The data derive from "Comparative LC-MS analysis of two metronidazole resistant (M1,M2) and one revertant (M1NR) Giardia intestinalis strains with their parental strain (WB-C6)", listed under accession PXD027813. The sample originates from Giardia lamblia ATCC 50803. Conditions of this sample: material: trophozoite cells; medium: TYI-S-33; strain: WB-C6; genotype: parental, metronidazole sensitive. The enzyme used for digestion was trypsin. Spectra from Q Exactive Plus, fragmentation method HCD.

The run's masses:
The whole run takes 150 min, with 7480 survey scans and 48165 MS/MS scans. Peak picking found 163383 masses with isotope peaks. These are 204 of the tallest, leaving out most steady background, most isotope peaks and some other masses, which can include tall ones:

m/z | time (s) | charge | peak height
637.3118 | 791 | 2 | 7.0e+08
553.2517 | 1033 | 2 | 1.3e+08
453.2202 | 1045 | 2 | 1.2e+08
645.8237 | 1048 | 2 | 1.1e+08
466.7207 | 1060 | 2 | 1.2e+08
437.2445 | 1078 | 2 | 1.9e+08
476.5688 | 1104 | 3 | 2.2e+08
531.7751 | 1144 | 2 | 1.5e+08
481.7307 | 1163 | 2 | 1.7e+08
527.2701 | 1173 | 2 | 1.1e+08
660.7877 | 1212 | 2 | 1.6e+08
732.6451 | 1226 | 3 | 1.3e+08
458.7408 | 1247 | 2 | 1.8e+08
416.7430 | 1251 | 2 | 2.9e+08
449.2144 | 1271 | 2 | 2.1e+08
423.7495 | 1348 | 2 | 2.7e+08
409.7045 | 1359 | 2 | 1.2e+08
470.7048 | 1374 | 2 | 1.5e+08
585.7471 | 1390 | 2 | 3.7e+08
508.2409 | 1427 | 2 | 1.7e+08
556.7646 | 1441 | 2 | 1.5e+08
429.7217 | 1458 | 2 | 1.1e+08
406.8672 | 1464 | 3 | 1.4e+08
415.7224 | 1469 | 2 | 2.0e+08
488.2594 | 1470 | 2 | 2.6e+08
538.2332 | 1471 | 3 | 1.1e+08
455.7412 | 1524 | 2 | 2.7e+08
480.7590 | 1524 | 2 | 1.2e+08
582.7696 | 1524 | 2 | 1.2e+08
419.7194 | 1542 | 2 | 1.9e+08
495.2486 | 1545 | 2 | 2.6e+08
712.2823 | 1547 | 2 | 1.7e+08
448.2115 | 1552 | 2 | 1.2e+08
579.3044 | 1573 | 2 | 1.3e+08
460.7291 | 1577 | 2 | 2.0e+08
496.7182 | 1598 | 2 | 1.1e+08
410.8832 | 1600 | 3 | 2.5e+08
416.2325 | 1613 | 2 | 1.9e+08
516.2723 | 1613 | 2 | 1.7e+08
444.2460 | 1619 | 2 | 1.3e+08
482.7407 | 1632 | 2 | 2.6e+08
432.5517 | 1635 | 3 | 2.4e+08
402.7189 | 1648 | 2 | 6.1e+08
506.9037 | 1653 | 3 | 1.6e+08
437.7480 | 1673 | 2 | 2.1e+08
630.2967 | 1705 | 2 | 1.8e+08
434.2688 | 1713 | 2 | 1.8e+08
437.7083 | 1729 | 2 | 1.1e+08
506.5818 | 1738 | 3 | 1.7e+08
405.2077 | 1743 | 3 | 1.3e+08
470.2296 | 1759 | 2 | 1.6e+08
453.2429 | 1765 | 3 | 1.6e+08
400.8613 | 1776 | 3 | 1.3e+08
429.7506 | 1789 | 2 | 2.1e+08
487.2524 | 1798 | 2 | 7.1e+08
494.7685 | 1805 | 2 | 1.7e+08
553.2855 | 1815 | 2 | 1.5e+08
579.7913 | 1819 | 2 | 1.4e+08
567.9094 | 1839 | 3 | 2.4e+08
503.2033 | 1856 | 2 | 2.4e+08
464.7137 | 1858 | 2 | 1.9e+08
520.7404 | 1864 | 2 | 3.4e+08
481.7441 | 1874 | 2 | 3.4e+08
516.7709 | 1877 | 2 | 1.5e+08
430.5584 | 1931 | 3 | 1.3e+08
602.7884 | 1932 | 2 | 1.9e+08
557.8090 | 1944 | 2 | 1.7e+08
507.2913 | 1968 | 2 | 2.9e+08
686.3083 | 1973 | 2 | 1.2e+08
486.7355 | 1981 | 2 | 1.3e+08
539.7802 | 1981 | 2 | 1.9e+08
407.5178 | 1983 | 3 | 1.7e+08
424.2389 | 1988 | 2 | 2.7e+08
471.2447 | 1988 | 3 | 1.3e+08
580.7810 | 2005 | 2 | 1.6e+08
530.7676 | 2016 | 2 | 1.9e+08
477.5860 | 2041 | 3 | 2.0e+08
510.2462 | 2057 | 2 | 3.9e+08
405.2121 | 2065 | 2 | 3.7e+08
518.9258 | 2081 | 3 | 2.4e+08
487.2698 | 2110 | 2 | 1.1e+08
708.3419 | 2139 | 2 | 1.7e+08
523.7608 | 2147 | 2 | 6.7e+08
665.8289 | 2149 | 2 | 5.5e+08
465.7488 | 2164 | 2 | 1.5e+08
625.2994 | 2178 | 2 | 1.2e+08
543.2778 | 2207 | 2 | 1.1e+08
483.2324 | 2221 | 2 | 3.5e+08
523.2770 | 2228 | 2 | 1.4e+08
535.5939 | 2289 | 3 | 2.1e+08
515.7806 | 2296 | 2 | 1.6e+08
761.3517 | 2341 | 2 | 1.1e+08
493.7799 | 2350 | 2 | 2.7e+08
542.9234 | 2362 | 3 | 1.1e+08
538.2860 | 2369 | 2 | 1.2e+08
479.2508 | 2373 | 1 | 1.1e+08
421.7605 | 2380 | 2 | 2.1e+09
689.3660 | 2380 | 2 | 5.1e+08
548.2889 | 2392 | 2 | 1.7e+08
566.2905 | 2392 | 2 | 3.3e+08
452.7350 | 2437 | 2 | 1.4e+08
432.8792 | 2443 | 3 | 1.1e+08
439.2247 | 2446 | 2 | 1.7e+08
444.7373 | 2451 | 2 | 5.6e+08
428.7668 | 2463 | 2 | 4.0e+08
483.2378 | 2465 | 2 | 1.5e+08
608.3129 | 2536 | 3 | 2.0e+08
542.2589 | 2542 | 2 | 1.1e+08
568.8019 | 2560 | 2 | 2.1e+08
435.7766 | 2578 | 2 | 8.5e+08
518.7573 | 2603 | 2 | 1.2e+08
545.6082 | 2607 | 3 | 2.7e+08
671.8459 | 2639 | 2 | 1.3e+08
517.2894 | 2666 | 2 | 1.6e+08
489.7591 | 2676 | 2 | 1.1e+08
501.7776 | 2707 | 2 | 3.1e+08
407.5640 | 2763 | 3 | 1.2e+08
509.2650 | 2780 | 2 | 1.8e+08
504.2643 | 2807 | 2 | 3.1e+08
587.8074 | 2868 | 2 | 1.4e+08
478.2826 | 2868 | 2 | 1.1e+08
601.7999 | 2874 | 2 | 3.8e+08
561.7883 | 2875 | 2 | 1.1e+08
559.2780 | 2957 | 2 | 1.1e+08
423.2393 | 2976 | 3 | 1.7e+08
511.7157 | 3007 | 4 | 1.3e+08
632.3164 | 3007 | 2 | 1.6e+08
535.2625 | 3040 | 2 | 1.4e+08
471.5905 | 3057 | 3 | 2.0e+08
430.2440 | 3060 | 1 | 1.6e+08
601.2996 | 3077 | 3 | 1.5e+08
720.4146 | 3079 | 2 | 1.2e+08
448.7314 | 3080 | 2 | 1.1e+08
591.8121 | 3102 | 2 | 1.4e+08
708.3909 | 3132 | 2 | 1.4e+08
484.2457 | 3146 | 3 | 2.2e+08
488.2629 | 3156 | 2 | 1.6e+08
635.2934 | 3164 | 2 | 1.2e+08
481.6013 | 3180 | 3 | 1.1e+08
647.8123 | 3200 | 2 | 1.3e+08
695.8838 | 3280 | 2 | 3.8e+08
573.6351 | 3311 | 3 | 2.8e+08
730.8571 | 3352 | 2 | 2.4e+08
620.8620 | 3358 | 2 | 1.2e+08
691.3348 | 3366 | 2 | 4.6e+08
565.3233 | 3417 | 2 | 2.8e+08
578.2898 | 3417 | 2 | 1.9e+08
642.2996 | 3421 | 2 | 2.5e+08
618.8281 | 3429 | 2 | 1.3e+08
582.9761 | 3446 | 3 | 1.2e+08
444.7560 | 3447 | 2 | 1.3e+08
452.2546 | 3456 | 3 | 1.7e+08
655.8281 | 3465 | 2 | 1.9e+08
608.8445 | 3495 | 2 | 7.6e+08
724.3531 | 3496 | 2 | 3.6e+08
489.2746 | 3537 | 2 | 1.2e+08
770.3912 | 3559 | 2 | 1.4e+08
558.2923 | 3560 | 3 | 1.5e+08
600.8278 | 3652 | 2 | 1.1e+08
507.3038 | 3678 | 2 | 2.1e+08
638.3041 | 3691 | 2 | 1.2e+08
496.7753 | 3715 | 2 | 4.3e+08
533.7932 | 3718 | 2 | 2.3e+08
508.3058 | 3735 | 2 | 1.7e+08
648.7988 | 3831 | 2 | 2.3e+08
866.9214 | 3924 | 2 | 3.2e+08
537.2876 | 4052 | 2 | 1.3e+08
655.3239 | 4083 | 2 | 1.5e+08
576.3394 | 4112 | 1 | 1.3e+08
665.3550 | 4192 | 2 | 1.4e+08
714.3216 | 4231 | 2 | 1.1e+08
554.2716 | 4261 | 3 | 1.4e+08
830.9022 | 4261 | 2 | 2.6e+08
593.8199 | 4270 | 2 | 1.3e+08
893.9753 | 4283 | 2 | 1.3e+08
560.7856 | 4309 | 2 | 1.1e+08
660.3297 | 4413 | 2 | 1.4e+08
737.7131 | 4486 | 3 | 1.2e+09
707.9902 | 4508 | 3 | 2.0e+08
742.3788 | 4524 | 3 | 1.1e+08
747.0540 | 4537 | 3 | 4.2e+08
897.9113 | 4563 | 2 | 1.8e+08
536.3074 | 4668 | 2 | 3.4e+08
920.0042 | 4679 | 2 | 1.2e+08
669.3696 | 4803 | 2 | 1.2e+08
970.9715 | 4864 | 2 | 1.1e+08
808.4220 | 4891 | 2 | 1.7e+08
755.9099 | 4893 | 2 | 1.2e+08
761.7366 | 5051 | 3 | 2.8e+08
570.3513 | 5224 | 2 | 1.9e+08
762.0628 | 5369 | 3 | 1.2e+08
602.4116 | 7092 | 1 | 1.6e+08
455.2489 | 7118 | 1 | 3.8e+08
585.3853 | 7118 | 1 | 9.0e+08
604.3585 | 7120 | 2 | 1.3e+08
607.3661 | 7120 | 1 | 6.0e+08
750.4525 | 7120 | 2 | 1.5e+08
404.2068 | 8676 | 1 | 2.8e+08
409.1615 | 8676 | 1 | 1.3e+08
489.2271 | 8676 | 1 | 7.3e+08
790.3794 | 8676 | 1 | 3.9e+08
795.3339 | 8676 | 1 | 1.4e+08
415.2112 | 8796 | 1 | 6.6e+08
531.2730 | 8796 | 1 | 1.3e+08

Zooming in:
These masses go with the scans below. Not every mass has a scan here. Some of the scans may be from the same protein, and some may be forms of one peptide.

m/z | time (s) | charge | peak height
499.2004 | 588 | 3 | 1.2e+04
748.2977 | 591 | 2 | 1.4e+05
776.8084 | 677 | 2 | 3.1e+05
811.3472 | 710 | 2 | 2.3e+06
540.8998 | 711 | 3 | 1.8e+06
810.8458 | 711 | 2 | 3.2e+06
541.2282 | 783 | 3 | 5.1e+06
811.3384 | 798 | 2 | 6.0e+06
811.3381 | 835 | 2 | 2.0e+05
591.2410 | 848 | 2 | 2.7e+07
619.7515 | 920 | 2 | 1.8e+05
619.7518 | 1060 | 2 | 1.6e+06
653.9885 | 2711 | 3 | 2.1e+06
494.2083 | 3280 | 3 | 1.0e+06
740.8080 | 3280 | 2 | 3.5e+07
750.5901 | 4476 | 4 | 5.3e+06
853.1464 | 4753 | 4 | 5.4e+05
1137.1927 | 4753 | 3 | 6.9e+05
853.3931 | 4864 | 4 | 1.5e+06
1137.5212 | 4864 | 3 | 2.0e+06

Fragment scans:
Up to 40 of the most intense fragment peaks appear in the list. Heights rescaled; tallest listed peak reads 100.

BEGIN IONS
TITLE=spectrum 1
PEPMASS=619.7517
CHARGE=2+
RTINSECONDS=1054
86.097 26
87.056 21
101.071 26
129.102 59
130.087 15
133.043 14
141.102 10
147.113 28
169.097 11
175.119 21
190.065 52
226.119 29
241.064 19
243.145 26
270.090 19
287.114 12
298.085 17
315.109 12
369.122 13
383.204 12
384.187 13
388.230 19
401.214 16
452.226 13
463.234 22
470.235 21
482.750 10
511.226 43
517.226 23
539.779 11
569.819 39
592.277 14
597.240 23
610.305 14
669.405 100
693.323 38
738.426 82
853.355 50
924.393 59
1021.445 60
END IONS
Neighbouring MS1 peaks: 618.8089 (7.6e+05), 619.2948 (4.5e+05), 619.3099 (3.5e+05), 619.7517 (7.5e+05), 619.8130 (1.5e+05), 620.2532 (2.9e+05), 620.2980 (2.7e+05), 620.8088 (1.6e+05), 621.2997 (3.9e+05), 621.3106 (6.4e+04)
Top hit: [+57.0215]-C[+57.0215]PAC[+57.0215]TEGC[+57.0215]VK - 90%
Protein: VSP AS8 (GL50803_0040591, A0A644F515)
Identified fragments: {"129.102": "y1-H2O", "130.087": "y1-NH3", "133.043": "imm C(cam)", "147.113": "y1", "190.065": "a1", "287.114": "a2", "315.109": "b2", "463.234": "y4", "511.226": "y9++", "592.277": "y5", "693.323": "y6", "853.355": "y7", "924.393": "y8", "1021.445": "y9"}

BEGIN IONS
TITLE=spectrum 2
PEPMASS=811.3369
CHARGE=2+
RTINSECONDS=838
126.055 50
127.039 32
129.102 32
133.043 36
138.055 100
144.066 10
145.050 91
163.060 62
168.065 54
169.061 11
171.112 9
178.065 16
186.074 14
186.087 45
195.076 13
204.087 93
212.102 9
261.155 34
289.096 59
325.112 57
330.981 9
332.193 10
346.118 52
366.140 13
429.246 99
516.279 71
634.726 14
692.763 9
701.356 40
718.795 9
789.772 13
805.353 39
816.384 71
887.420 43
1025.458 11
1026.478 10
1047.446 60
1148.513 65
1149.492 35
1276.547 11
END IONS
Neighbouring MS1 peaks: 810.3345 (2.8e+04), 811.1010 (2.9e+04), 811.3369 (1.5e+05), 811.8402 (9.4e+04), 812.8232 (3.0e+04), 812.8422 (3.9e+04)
Top hit: GQC[+57.0215]QTC[+57.0215]AN[+0.9840]GQSPAGGK - 99%
Protein: VSP AS8 (GL50803_0040591, A0A644F515)
Identified fragments: {"129.102": "y1-H2O", "133.043": "imm C(cam)", "169.061": "b2-NH3", "186.087": "b2", "261.155": "y3", "289.096": "internal QC[+57.0215]", "332.193": "y4", "346.118": "b3", "429.246": "y5", "516.279": "y6", "701.356": "y8", "718.795": "y14++", "816.384": "y9", "887.420": "y10", "1047.446": "y11", "1276.547": "y13"}

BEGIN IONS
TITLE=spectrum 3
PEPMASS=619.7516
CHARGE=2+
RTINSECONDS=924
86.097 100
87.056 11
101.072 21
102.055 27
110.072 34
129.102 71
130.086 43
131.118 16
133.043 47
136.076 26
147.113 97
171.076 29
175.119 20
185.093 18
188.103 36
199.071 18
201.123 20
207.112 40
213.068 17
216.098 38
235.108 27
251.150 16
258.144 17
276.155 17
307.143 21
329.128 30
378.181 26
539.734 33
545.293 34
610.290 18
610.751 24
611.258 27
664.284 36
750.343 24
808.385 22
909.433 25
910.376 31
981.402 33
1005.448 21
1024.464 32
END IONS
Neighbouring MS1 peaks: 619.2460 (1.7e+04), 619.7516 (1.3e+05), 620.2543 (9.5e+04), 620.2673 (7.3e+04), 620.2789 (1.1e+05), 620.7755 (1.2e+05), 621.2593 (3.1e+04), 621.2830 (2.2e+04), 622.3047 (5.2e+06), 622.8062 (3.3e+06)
Top hit: C[+57.0215]PAC[+57.0215]TE[+57.0215]GC[+57.0215]VK - 70% or anything else - 30%
Protein: VSP AS8 (GL50803_0040591, A0A644F515), if the peptide is right
Identified fragments: {"129.102": "y1-H2O", "130.086": "y1-NH3", "133.043": "a1", "147.113": "y1", "329.128": "b3", "539.734": "y9++", "610.751": "precursor-H2O++", "611.258": "precursor-H2O++ iso1", "750.343": "y6", "910.376": "y7", "981.402": "y8"}

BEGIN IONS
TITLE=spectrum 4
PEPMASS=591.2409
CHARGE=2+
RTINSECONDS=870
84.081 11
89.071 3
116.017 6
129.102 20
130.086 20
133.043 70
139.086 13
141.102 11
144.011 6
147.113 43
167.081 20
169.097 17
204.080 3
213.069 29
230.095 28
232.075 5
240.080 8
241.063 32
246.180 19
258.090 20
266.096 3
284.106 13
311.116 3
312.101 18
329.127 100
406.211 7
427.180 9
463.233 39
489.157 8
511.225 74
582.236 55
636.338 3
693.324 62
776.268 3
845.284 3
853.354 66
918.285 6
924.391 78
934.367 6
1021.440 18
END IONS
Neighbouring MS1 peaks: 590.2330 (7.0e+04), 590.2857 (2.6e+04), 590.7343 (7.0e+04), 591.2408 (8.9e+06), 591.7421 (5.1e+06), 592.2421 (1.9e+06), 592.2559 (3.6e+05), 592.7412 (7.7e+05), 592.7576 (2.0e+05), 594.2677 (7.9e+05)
Against scan 1, this peptide measures about 57.02 Da lighter. The peaks in common include that scan's y1, y4, y6, y7, y8, y9 and y9++. Moved by the same mass: that scan's b2 to 258.090.
Top hit: C[+57.0215]PAC[+57.0215]TEGC[+57.0215]VK - 99%
Protein: VSP AS8 (GL50803_0040591, A0A644F515)
Identified fragments: {"84.081": "imm K-NH3", "129.102": "y1-H2O", "130.086": "y1-NH3", "133.043": "a1", "141.102": "internal PA-CO", "147.113": "y1", "169.097": "internal PA", "204.080": "internal AC[+57.0215]-CO", "230.095": "a2", "232.075": "internal AC[+57.0215]", "240.080": "b2-H2O", "246.180": "y2", "258.090": "b2", "311.116": "b3-H2O", "329.127": "b3", "406.211": "y3", "427.180": "y7++", "463.233": "y4", "489.157": "b4", "511.225": "y9++", "582.236": "precursor-H2O++", "693.324": "y6", "776.268": "b7", "853.354": "y7", "918.285": "b8-H2O", "924.391": "y8", "1021.440": "y9"}

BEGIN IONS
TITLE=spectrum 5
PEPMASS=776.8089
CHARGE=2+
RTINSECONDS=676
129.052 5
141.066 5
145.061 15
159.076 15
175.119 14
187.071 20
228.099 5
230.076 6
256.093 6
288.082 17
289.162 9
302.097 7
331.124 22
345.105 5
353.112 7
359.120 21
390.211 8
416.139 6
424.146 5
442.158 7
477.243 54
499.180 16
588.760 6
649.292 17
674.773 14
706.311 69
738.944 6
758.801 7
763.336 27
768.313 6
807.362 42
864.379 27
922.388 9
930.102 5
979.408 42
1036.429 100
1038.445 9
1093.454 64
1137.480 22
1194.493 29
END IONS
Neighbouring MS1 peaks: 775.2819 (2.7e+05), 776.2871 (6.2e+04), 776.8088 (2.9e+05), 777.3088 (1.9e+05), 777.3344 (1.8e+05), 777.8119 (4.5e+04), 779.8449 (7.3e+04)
Top hit: ADD[+57.0215]GTGGDTGGDSTNR - 50% or [+57.0215]-ADDGTGGDTGGDSTNR - 5% or ADDGTGGDTGGD[+57.0215]STNR - 5% or ADDGTGGD[+57.0215]TGGDSTNR - 5% or anything else - 35%
The doubt is over which residue is modified.
Protein: VSP AS8 (GL50803_0040591, A0A644F515), if the peptide is right
Identified fragments (best match): {"159.076": "a2", "175.119": "y1", "187.071": "b2", "230.076": "internal D[+57.0215]G", "288.082": "internal DD[+57.0215]", "289.162": "y2", "331.124": "a3", "345.105": "internal DD[+57.0215]G", "359.120": "b3", "390.211": "y3", "416.139": "b4", "477.243": "y4", "499.180": "b5-H2O", "649.292": "y6", "674.773": "y14-H2O++", "706.311": "y7", "807.362": "y8", "922.388": "y9", "979.408": "y10", "1036.429": "y11", "1137.480": "y12", "1194.493": "y13"}

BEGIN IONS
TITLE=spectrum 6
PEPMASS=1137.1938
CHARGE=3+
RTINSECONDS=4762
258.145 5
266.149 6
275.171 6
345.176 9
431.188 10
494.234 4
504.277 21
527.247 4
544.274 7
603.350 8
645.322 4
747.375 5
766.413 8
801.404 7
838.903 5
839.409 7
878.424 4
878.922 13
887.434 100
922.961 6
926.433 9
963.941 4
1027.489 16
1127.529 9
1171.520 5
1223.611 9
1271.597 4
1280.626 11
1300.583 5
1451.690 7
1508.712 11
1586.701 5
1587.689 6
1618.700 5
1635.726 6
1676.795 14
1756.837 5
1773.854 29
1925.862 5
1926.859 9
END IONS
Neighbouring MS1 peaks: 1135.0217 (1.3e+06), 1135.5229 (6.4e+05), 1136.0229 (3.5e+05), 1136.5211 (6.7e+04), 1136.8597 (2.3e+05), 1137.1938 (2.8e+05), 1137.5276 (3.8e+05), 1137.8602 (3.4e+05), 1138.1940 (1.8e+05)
Top hit: ASSNAITGVENC[+57.0215]ISC[+57.0215]APPAGGNGPVTC[+57.0215]YVTQQK at M+1 - 99%
Protein: VSP AS8 (GL50803_0040591, A0A644F515)
Identified fragments: {"258.145": "y2-NH3", "266.149": "internal APP", "275.171": "y2", "431.188": "b5", "494.234": "internal PPAGGN", "504.277": "y4", "527.247": "b6-NH3", "544.274": "b6", "603.350": "y5", "645.322": "b7", "766.413": "y6", "801.404": "b9", "838.903": "y16++", "839.409": "y16++ iso1", "878.424": "y17-H2O++", "878.922": "y17-NH3++", "887.434": "y17++", "922.961": "y18++", "926.433": "y7", "1027.489": "y8", "1223.611": "y10", "1280.626": "y11", "1300.583": "b13-NH3", "1451.690": "y13", "1508.712": "y14", "1618.700": "b16-NH3", "1635.726": "b16", "1676.795": "y16", "1756.837": "y17-NH3", "1773.854": "y17"}

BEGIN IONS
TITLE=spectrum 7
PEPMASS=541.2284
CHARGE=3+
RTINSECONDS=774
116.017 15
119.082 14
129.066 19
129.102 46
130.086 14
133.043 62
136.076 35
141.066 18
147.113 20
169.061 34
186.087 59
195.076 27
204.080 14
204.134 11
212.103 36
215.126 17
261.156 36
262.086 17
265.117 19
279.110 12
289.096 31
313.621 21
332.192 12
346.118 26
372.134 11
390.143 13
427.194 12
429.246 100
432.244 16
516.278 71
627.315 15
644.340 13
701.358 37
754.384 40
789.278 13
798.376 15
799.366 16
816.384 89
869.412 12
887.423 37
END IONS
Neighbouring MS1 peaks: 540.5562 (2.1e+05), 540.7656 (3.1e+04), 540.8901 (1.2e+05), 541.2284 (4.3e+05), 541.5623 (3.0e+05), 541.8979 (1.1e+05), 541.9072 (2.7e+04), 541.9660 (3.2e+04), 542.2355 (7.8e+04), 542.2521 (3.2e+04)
The same neutral mass as scan 2, in a different charge state. The peaks in common include scan 2's b3, y3, y4, y5, y6, y8, y9 and y10.
Top hit: GQC[+57.0215]QTC[+57.0215]AN[+0.9840]GQSPAGGK - 99%
Protein: VSP AS8 (GL50803_0040591, A0A644F515)
Identified fragments: {"129.066": "internal AG", "129.102": "y1-H2O", "130.086": "y1-NH3", "133.043": "imm C(cam)", "147.113": "y1", "169.061": "b2-NH3", "186.087": "b2", "204.134": "y2", "215.126": "y5++", "261.156": "y3", "262.086": "internal TC[+57.0215]", "289.096": "internal QC[+57.0215]", "332.192": "y4", "346.118": "b3", "372.134": "internal C[+57.0215]QT-H2O", "390.143": "internal C[+57.0215]QT", "429.246": "y5", "516.278": "y6", "627.315": "y7-NH3", "644.340": "y7", "701.358": "y8", "798.376": "y9-H2O", "816.384": "y9", "869.412": "y10-H2O", "887.423": "y10"}

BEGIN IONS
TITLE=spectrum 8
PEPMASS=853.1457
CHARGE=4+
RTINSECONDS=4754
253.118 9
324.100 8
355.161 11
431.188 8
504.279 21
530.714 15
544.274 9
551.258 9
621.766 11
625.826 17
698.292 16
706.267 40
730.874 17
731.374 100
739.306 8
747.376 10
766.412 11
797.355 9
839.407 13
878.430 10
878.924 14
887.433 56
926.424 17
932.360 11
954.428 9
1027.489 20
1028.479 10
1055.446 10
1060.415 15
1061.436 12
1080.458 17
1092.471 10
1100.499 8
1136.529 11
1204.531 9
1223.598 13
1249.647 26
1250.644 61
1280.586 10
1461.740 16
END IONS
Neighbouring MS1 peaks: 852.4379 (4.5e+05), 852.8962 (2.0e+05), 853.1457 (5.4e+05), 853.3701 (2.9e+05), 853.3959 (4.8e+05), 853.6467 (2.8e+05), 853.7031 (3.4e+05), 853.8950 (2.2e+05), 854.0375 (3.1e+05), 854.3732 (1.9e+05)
Top hit: ASSNAITGVENC[+57.0215]ISC[+57.0215]APPAGGNGPVTC[+57.0215]YVTQQK at M+1 - 90%
Protein: VSP AS8 (GL50803_0040591, A0A644F515)
Identified fragments: {"431.188": "b5", "504.279": "y4", "544.274": "b6", "766.412": "y6", "878.430": "y17-H2O++", "878.924": "y17-NH3++", "887.433": "y17++", "1027.489": "y8", "1204.531": "b12", "1223.598": "y10"}

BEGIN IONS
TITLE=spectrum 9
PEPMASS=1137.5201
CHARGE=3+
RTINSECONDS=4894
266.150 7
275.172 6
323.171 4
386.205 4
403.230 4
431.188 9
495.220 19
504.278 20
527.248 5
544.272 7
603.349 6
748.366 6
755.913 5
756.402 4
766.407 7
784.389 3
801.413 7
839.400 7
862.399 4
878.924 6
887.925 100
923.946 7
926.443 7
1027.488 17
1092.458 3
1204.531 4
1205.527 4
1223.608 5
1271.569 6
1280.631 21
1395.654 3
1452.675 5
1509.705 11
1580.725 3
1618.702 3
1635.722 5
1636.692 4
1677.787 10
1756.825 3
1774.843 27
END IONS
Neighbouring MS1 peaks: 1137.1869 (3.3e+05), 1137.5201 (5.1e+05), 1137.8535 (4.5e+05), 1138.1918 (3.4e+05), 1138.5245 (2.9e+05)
Top hit: ASSNAITGVENC[+57.0215]ISC[+57.0215]APPAGGN[+0.9840]GPVTC[+57.0215]YVTQQK at M+1 - 90%
Protein: VSP AS8 (GL50803_0040591, A0A644F515)
Identified fragments: {"266.150": "internal APP", "275.172": "y2", "323.171": "internal PPAG", "386.205": "y3-NH3", "403.230": "y3", "431.188": "b5", "495.220": "internal PPAGGN[+0.9840]", "504.278": "y4", "527.248": "b6-NH3", "544.272": "b6", "603.349": "y5", "766.407": "y6", "784.389": "b9-NH3", "801.413": "b9", "839.400": "y16++", "878.924": "y17-H2O++", "887.925": "y17++", "926.443": "y7", "1027.488": "y8", "1204.531": "b12", "1205.527": "b12 iso1", "1223.608": "y10", "1280.631": "y11", "1395.654": "y12", "1452.675": "y13", "1509.705": "y14", "1580.725": "y15", "1618.702": "b16-NH3", "1635.722": "b16", "1677.787": "y16", "1756.825": "y17-H2O", "1774.843": "y17"}

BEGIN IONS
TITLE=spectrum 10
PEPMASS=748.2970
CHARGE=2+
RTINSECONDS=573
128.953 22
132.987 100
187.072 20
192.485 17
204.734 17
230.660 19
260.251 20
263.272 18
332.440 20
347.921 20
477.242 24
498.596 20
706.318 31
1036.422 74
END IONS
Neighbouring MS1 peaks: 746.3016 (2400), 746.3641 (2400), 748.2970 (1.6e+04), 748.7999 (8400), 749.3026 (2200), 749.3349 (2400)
Top hit: ADDGTGGDTGGDSTNR - 90%
Protein: VSP AS8 (GL50803_0040591, A0A644F515)
Identified fragments: {"187.072": "b2", "477.242": "y4", "706.318": "y7", "1036.422": "y11"}

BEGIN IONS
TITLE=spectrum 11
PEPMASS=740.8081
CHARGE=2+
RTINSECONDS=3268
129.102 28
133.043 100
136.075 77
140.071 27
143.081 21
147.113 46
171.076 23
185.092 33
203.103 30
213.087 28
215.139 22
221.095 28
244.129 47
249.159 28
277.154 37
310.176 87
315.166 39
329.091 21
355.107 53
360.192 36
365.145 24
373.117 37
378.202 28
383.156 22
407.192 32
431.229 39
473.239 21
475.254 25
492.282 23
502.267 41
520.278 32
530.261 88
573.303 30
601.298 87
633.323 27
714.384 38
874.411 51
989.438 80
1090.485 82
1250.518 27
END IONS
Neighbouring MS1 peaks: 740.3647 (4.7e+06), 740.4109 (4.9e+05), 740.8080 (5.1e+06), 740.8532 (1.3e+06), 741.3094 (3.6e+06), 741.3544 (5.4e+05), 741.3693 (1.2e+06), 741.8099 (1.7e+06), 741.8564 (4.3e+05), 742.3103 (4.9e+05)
Top hit: ETC[+57.0215]TDC[+57.0215]LAGYYK - 99%
Protein: VSP AS8 (GL50803_0040591, A0A644F515)
Identified fragments: {"129.102": "y1-H2O", "133.043": "imm C(cam)", "136.075": "imm Y", "147.113": "y1", "203.103": "a2", "213.087": "b2-H2O", "310.176": "y2", "373.117": "b3-H2O", "473.239": "y3", "530.261": "y4", "601.298": "y5", "714.384": "y6", "874.411": "y7", "989.438": "y8", "1090.485": "y9", "1250.518": "y10"}

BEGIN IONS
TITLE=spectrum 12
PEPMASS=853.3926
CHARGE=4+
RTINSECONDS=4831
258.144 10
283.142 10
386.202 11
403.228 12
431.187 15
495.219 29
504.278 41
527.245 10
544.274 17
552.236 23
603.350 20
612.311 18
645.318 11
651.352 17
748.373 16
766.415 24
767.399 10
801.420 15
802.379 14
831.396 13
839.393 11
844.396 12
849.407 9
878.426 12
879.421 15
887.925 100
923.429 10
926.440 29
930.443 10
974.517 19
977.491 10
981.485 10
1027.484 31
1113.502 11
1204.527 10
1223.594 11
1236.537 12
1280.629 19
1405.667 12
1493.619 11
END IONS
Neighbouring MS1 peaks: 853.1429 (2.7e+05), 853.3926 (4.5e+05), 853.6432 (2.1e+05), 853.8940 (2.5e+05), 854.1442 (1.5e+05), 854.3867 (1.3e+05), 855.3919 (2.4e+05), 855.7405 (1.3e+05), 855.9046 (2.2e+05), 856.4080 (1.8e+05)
Top hit: ASSNAITGVENC[+57.0215]ISC[+57.0215]APPAGGN[+0.9840]GPVTC[+57.0215]YVTQQK at M+1 - 90%
Protein: VSP AS8 (GL50803_0040591, A0A644F515)
Identified fragments: {"258.144": "y2-NH3", "283.142": "internal PAGG", "386.202": "y3-NH3", "403.228": "y3", "431.187": "b5", "495.219": "internal PPAGGN[+0.9840]", "504.278": "y4", "527.245": "b6-NH3", "544.274": "b6", "603.350": "y5", "612.311": "y10++", "645.318": "b7", "766.415": "y6", "801.420": "b9", "839.393": "y16++", "879.421": "y17-NH3++", "887.925": "y17++", "923.429": "y18++", "926.440": "y7", "930.443": "b10", "1027.484": "y8", "1204.527": "b12", "1223.594": "y10", "1280.629": "y11"}

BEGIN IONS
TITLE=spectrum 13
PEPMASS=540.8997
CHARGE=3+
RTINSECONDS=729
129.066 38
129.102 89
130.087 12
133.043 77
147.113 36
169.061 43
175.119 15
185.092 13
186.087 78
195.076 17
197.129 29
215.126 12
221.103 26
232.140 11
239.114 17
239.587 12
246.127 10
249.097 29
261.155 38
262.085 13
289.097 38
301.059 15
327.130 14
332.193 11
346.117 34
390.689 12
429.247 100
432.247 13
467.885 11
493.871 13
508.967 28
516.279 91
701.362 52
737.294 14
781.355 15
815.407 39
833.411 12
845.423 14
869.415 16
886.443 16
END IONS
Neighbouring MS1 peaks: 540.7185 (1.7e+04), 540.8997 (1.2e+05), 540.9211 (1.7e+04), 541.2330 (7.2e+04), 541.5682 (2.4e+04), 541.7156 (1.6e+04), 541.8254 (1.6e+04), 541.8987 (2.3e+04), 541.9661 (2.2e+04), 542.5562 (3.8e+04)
Against scan 2, this peptide measures about 0.98 Da lighter. The peaks in common include that scan's b2, b3, y3, y4, y5, y6 and y8. Moved by the same mass: that scan's y9 to 815.407, y10 to 886.443.
Top hit: GQC[+57.0215]QTC[+57.0215]ANGQSPAGGK - 99%
Protein: VSP AS8 (GL50803_0040591, A0A644F515)
Identified fragments: {"129.066": "internal AG", "129.102": "y1-H2O", "130.087": "y1-NH3", "133.043": "imm C(cam)", "147.113": "y1", "169.061": "b2-NH3", "185.092": "internal SP", "186.087": "b2", "215.126": "y5++", "261.155": "y3", "262.085": "internal TC[+57.0215]", "289.097": "internal QC[+57.0215]", "332.193": "y4", "346.117": "b3", "429.247": "y5", "516.279": "y6", "701.362": "y8", "815.407": "y9", "869.415": "y10-NH3", "886.443": "y10"}

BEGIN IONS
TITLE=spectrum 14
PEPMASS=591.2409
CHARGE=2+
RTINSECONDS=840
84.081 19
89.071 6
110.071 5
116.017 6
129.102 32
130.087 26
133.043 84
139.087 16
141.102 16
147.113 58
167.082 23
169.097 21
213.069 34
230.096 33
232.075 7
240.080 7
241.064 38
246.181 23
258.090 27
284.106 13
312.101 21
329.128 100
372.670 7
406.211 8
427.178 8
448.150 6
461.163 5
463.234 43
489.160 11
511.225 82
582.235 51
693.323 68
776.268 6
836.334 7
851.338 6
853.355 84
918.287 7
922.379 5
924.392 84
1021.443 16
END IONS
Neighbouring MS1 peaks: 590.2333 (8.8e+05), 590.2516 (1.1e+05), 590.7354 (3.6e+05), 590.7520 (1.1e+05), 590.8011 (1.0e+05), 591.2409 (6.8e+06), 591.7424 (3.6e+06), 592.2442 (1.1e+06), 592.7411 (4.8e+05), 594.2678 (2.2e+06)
The same precursor as scan 4. Recurring here: that scan's y3, y4, y6, y7, y7++, y8, y9 and y9++.
Top hit: C[+57.0215]PAC[+57.0215]TEGC[+57.0215]VK - 99%
Protein: VSP AS8 (GL50803_0040591, A0A644F515)
Identified fragments: {"84.081": "imm K-NH3", "129.102": "y1-H2O", "130.087": "y1-NH3", "133.043": "a1", "141.102": "internal PA-CO", "147.113": "y1", "169.097": "internal PA", "230.096": "a2", "232.075": "internal AC[+57.0215]", "240.080": "b2-H2O", "246.181": "y2", "258.090": "b2", "329.128": "b3", "406.211": "y3", "427.178": "y7++", "448.150": "internal C[+57.0215]TEG", "461.163": "a4", "463.234": "y4", "489.160": "b4", "511.225": "y9++", "582.235": "precursor-H2O++", "693.323": "y6", "776.268": "b7", "836.334": "y7-NH3", "853.355": "y7", "918.287": "b8-H2O", "924.392": "y8", "1021.443": "y9"}

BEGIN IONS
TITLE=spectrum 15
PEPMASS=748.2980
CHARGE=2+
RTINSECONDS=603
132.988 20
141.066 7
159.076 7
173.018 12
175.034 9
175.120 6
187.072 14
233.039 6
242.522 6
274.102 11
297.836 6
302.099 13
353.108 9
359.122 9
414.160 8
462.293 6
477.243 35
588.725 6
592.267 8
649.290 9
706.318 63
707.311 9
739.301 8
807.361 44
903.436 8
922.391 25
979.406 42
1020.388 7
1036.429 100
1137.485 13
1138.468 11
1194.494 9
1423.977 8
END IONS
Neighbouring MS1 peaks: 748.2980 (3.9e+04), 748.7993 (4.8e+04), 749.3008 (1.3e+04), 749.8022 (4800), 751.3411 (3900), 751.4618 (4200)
The same precursor as scan 10. Recurring here: scan 10's b2, y4, y7 and y11.
Top hit: ADDGTGGDTGGDSTNR - 99%
Protein: VSP AS8 (GL50803_0040591, A0A644F515)
Identified fragments: {"159.076": "a2", "175.120": "y1", "187.072": "b2", "274.102": "a3", "302.099": "b3", "359.122": "b4", "477.243": "y4", "592.267": "y5", "649.290": "y6", "706.318": "y7", "739.301": "precursor-H2O++", "807.361": "y8", "922.391": "y9", "979.406": "y10", "1036.429": "y11", "1137.485": "y12", "1194.494": "y13"}

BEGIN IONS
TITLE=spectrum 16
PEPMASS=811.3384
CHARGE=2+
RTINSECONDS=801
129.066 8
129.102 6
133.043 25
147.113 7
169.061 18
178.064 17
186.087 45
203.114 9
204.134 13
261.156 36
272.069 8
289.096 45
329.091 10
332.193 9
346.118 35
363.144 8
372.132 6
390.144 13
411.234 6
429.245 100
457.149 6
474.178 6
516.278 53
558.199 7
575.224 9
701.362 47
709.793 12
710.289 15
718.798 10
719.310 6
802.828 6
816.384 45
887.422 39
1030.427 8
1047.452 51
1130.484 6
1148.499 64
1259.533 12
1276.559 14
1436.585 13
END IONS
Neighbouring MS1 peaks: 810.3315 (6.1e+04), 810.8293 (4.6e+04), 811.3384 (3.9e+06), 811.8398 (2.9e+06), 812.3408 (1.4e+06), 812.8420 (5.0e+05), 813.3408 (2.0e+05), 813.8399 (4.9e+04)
The same neutral mass as scan 7, at another charge and at about the same time. Shared peaks include that scan's y2, y3, y4, y5, y6, y8, y9 and y10.
Top hit: GQC[+57.0215]QTC[+57.0215]AN[+0.9840]GQSPAGGK - 99%
Protein: VSP AS8 (GL50803_0040591, A0A644F515)
Identified fragments: {"129.066": "internal AG", "129.102": "y1-H2O", "133.043": "imm C(cam)", "147.113": "y1", "169.061": "b2-NH3", "186.087": "b2", "204.134": "y2", "261.156": "y3", "289.096": "internal QC[+57.0215]", "329.091": "b3-NH3", "332.193": "y4", "346.118": "b3", "372.132": "internal C[+57.0215]QT-H2O", "390.144": "internal C[+57.0215]QT", "429.245": "y5", "457.149": "b4-NH3", "474.178": "b4", "516.278": "y6", "558.199": "b5-NH3", "575.224": "b5", "701.362": "y8", "709.793": "y14-H2O++", "710.289": "y14-NH3++", "718.798": "y14++", "802.828": "precursor-NH3++", "816.384": "y9", "887.422": "y10", "1030.427": "y11-NH3", "1047.452": "y11", "1130.484": "y12-H2O", "1148.499": "y12", "1259.533": "y13-NH3", "1276.559": "y13", "1436.585": "y14"}

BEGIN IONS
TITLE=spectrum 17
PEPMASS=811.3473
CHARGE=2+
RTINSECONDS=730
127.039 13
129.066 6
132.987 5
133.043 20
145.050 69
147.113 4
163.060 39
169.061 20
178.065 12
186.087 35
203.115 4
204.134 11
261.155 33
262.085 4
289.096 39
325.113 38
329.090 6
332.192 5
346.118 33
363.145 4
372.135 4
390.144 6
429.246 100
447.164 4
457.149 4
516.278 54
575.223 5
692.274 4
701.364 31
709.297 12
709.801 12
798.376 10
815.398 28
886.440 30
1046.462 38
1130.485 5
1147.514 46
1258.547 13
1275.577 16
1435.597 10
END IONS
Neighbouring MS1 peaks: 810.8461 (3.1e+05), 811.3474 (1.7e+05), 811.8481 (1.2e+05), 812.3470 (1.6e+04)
Top hit: GQC[+57.0215]QTC[+57.0215]ANGQSPAGGK at M+1 - 99%
Protein: VSP AS8 (GL50803_0040591, A0A644F515)
Identified fragments: {"129.066": "internal AG", "133.043": "imm C(cam)", "147.113": "y1", "169.061": "b2-NH3", "186.087": "b2", "204.134": "y2", "261.155": "y3", "262.085": "internal TC[+57.0215]", "289.096": "internal QC[+57.0215]", "329.090": "b3-NH3", "332.192": "y4", "346.118": "b3", "372.135": "internal C[+57.0215]QT-H2O", "390.144": "internal C[+57.0215]QT", "429.246": "y5", "447.164": "internal TC[+57.0215]AN", "457.149": "b4-NH3", "516.278": "y6", "575.223": "b5", "701.364": "y8", "709.297": "y14-H2O++", "709.801": "y14-NH3++", "798.376": "y9-NH3", "815.398": "y9", "886.440": "y10", "1046.462": "y11", "1130.485": "y12-NH3", "1147.514": "y12", "1258.547": "y13-NH3", "1275.577": "y13", "1435.597": "y14"}

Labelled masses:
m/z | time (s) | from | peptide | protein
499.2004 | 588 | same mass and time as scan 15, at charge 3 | ADDGTGGDTGGDSTNR | VSP AS8 (A0A644F515)
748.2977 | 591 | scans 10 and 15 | ADDGTGGDTGGDSTNR | VSP AS8 (A0A644F515)
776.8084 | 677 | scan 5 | ADD[+57.0215]GTGGDTGGDSTNR (uncertain) | VSP AS8 (A0A644F515), if the peptide is right
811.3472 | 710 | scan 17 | GQC[+57.0215]QTC[+57.0215]ANGQSPAGGK at M+1 | VSP AS8 (A0A644F515)
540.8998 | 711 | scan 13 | GQC[+57.0215]QTC[+57.0215]ANGQSPAGGK | VSP AS8 (A0A644F515)
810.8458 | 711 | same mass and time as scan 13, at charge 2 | GQC[+57.0215]QTC[+57.0215]ANGQSPAGGK | VSP AS8 (A0A644F515)
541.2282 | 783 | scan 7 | GQC[+57.0215]QTC[+57.0215]AN[+0.9840]GQSPAGGK | VSP AS8 (A0A644F515)
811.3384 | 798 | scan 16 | GQC[+57.0215]QTC[+57.0215]AN[+0.9840]GQSPAGGK | VSP AS8 (A0A644F515)
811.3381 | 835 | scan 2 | GQC[+57.0215]QTC[+57.0215]AN[+0.9840]GQSPAGGK | VSP AS8 (A0A644F515)
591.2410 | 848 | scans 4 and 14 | C[+57.0215]PAC[+57.0215]TEGC[+57.0215]VK | VSP AS8 (A0A644F515)
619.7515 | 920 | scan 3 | C[+57.0215]PAC[+57.0215]TE[+57.0215]GC[+57.0215]VK (uncertain) | VSP AS8 (A0A644F515), if the peptide is right
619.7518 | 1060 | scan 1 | [+57.0215]-C[+57.0215]PAC[+57.0215]TEGC[+57.0215]VK | VSP AS8 (A0A644F515)
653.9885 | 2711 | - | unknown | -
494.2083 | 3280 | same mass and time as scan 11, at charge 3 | ETC[+57.0215]TDC[+57.0215]LAGYYK | VSP AS8 (A0A644F515)
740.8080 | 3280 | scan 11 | ETC[+57.0215]TDC[+57.0215]LAGYYK | VSP AS8 (A0A644F515)
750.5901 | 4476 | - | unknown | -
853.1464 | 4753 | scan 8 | ASSNAITGVENC[+57.0215]ISC[+57.0215]APPAGGNGPVTC[+57.0215]YVTQQK at M+1 | VSP AS8 (A0A644F515)
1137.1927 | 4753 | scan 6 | ASSNAITGVENC[+57.0215]ISC[+57.0215]APPAGGNGPVTC[+57.0215]YVTQQK at M+1 | VSP AS8 (A0A644F515)
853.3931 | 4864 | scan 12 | ASSNAITGVENC[+57.0215]ISC[+57.0215]APPAGGN[+0.9840]GPVTC[+57.0215]YVTQQK at M+1 | VSP AS8 (A0A644F515)
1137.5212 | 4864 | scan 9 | ASSNAITGVENC[+57.0215]ISC[+57.0215]APPAGGN[+0.9840]GPVTC[+57.0215]YVTQQK at M+1 | VSP AS8 (A0A644F515)

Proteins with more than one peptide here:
- Scans 1, 2, 4, 6, 7, 8, 9, 10, 11, 12, 13, 14, 15, 16 and 17: 5 peptides of VSP AS8 (GL50803_0040591, A0A644F515). These scans cover residues 476-501, 507-518 and 533-581 of its 617 residues. Scans 3 and 5 may belong here too.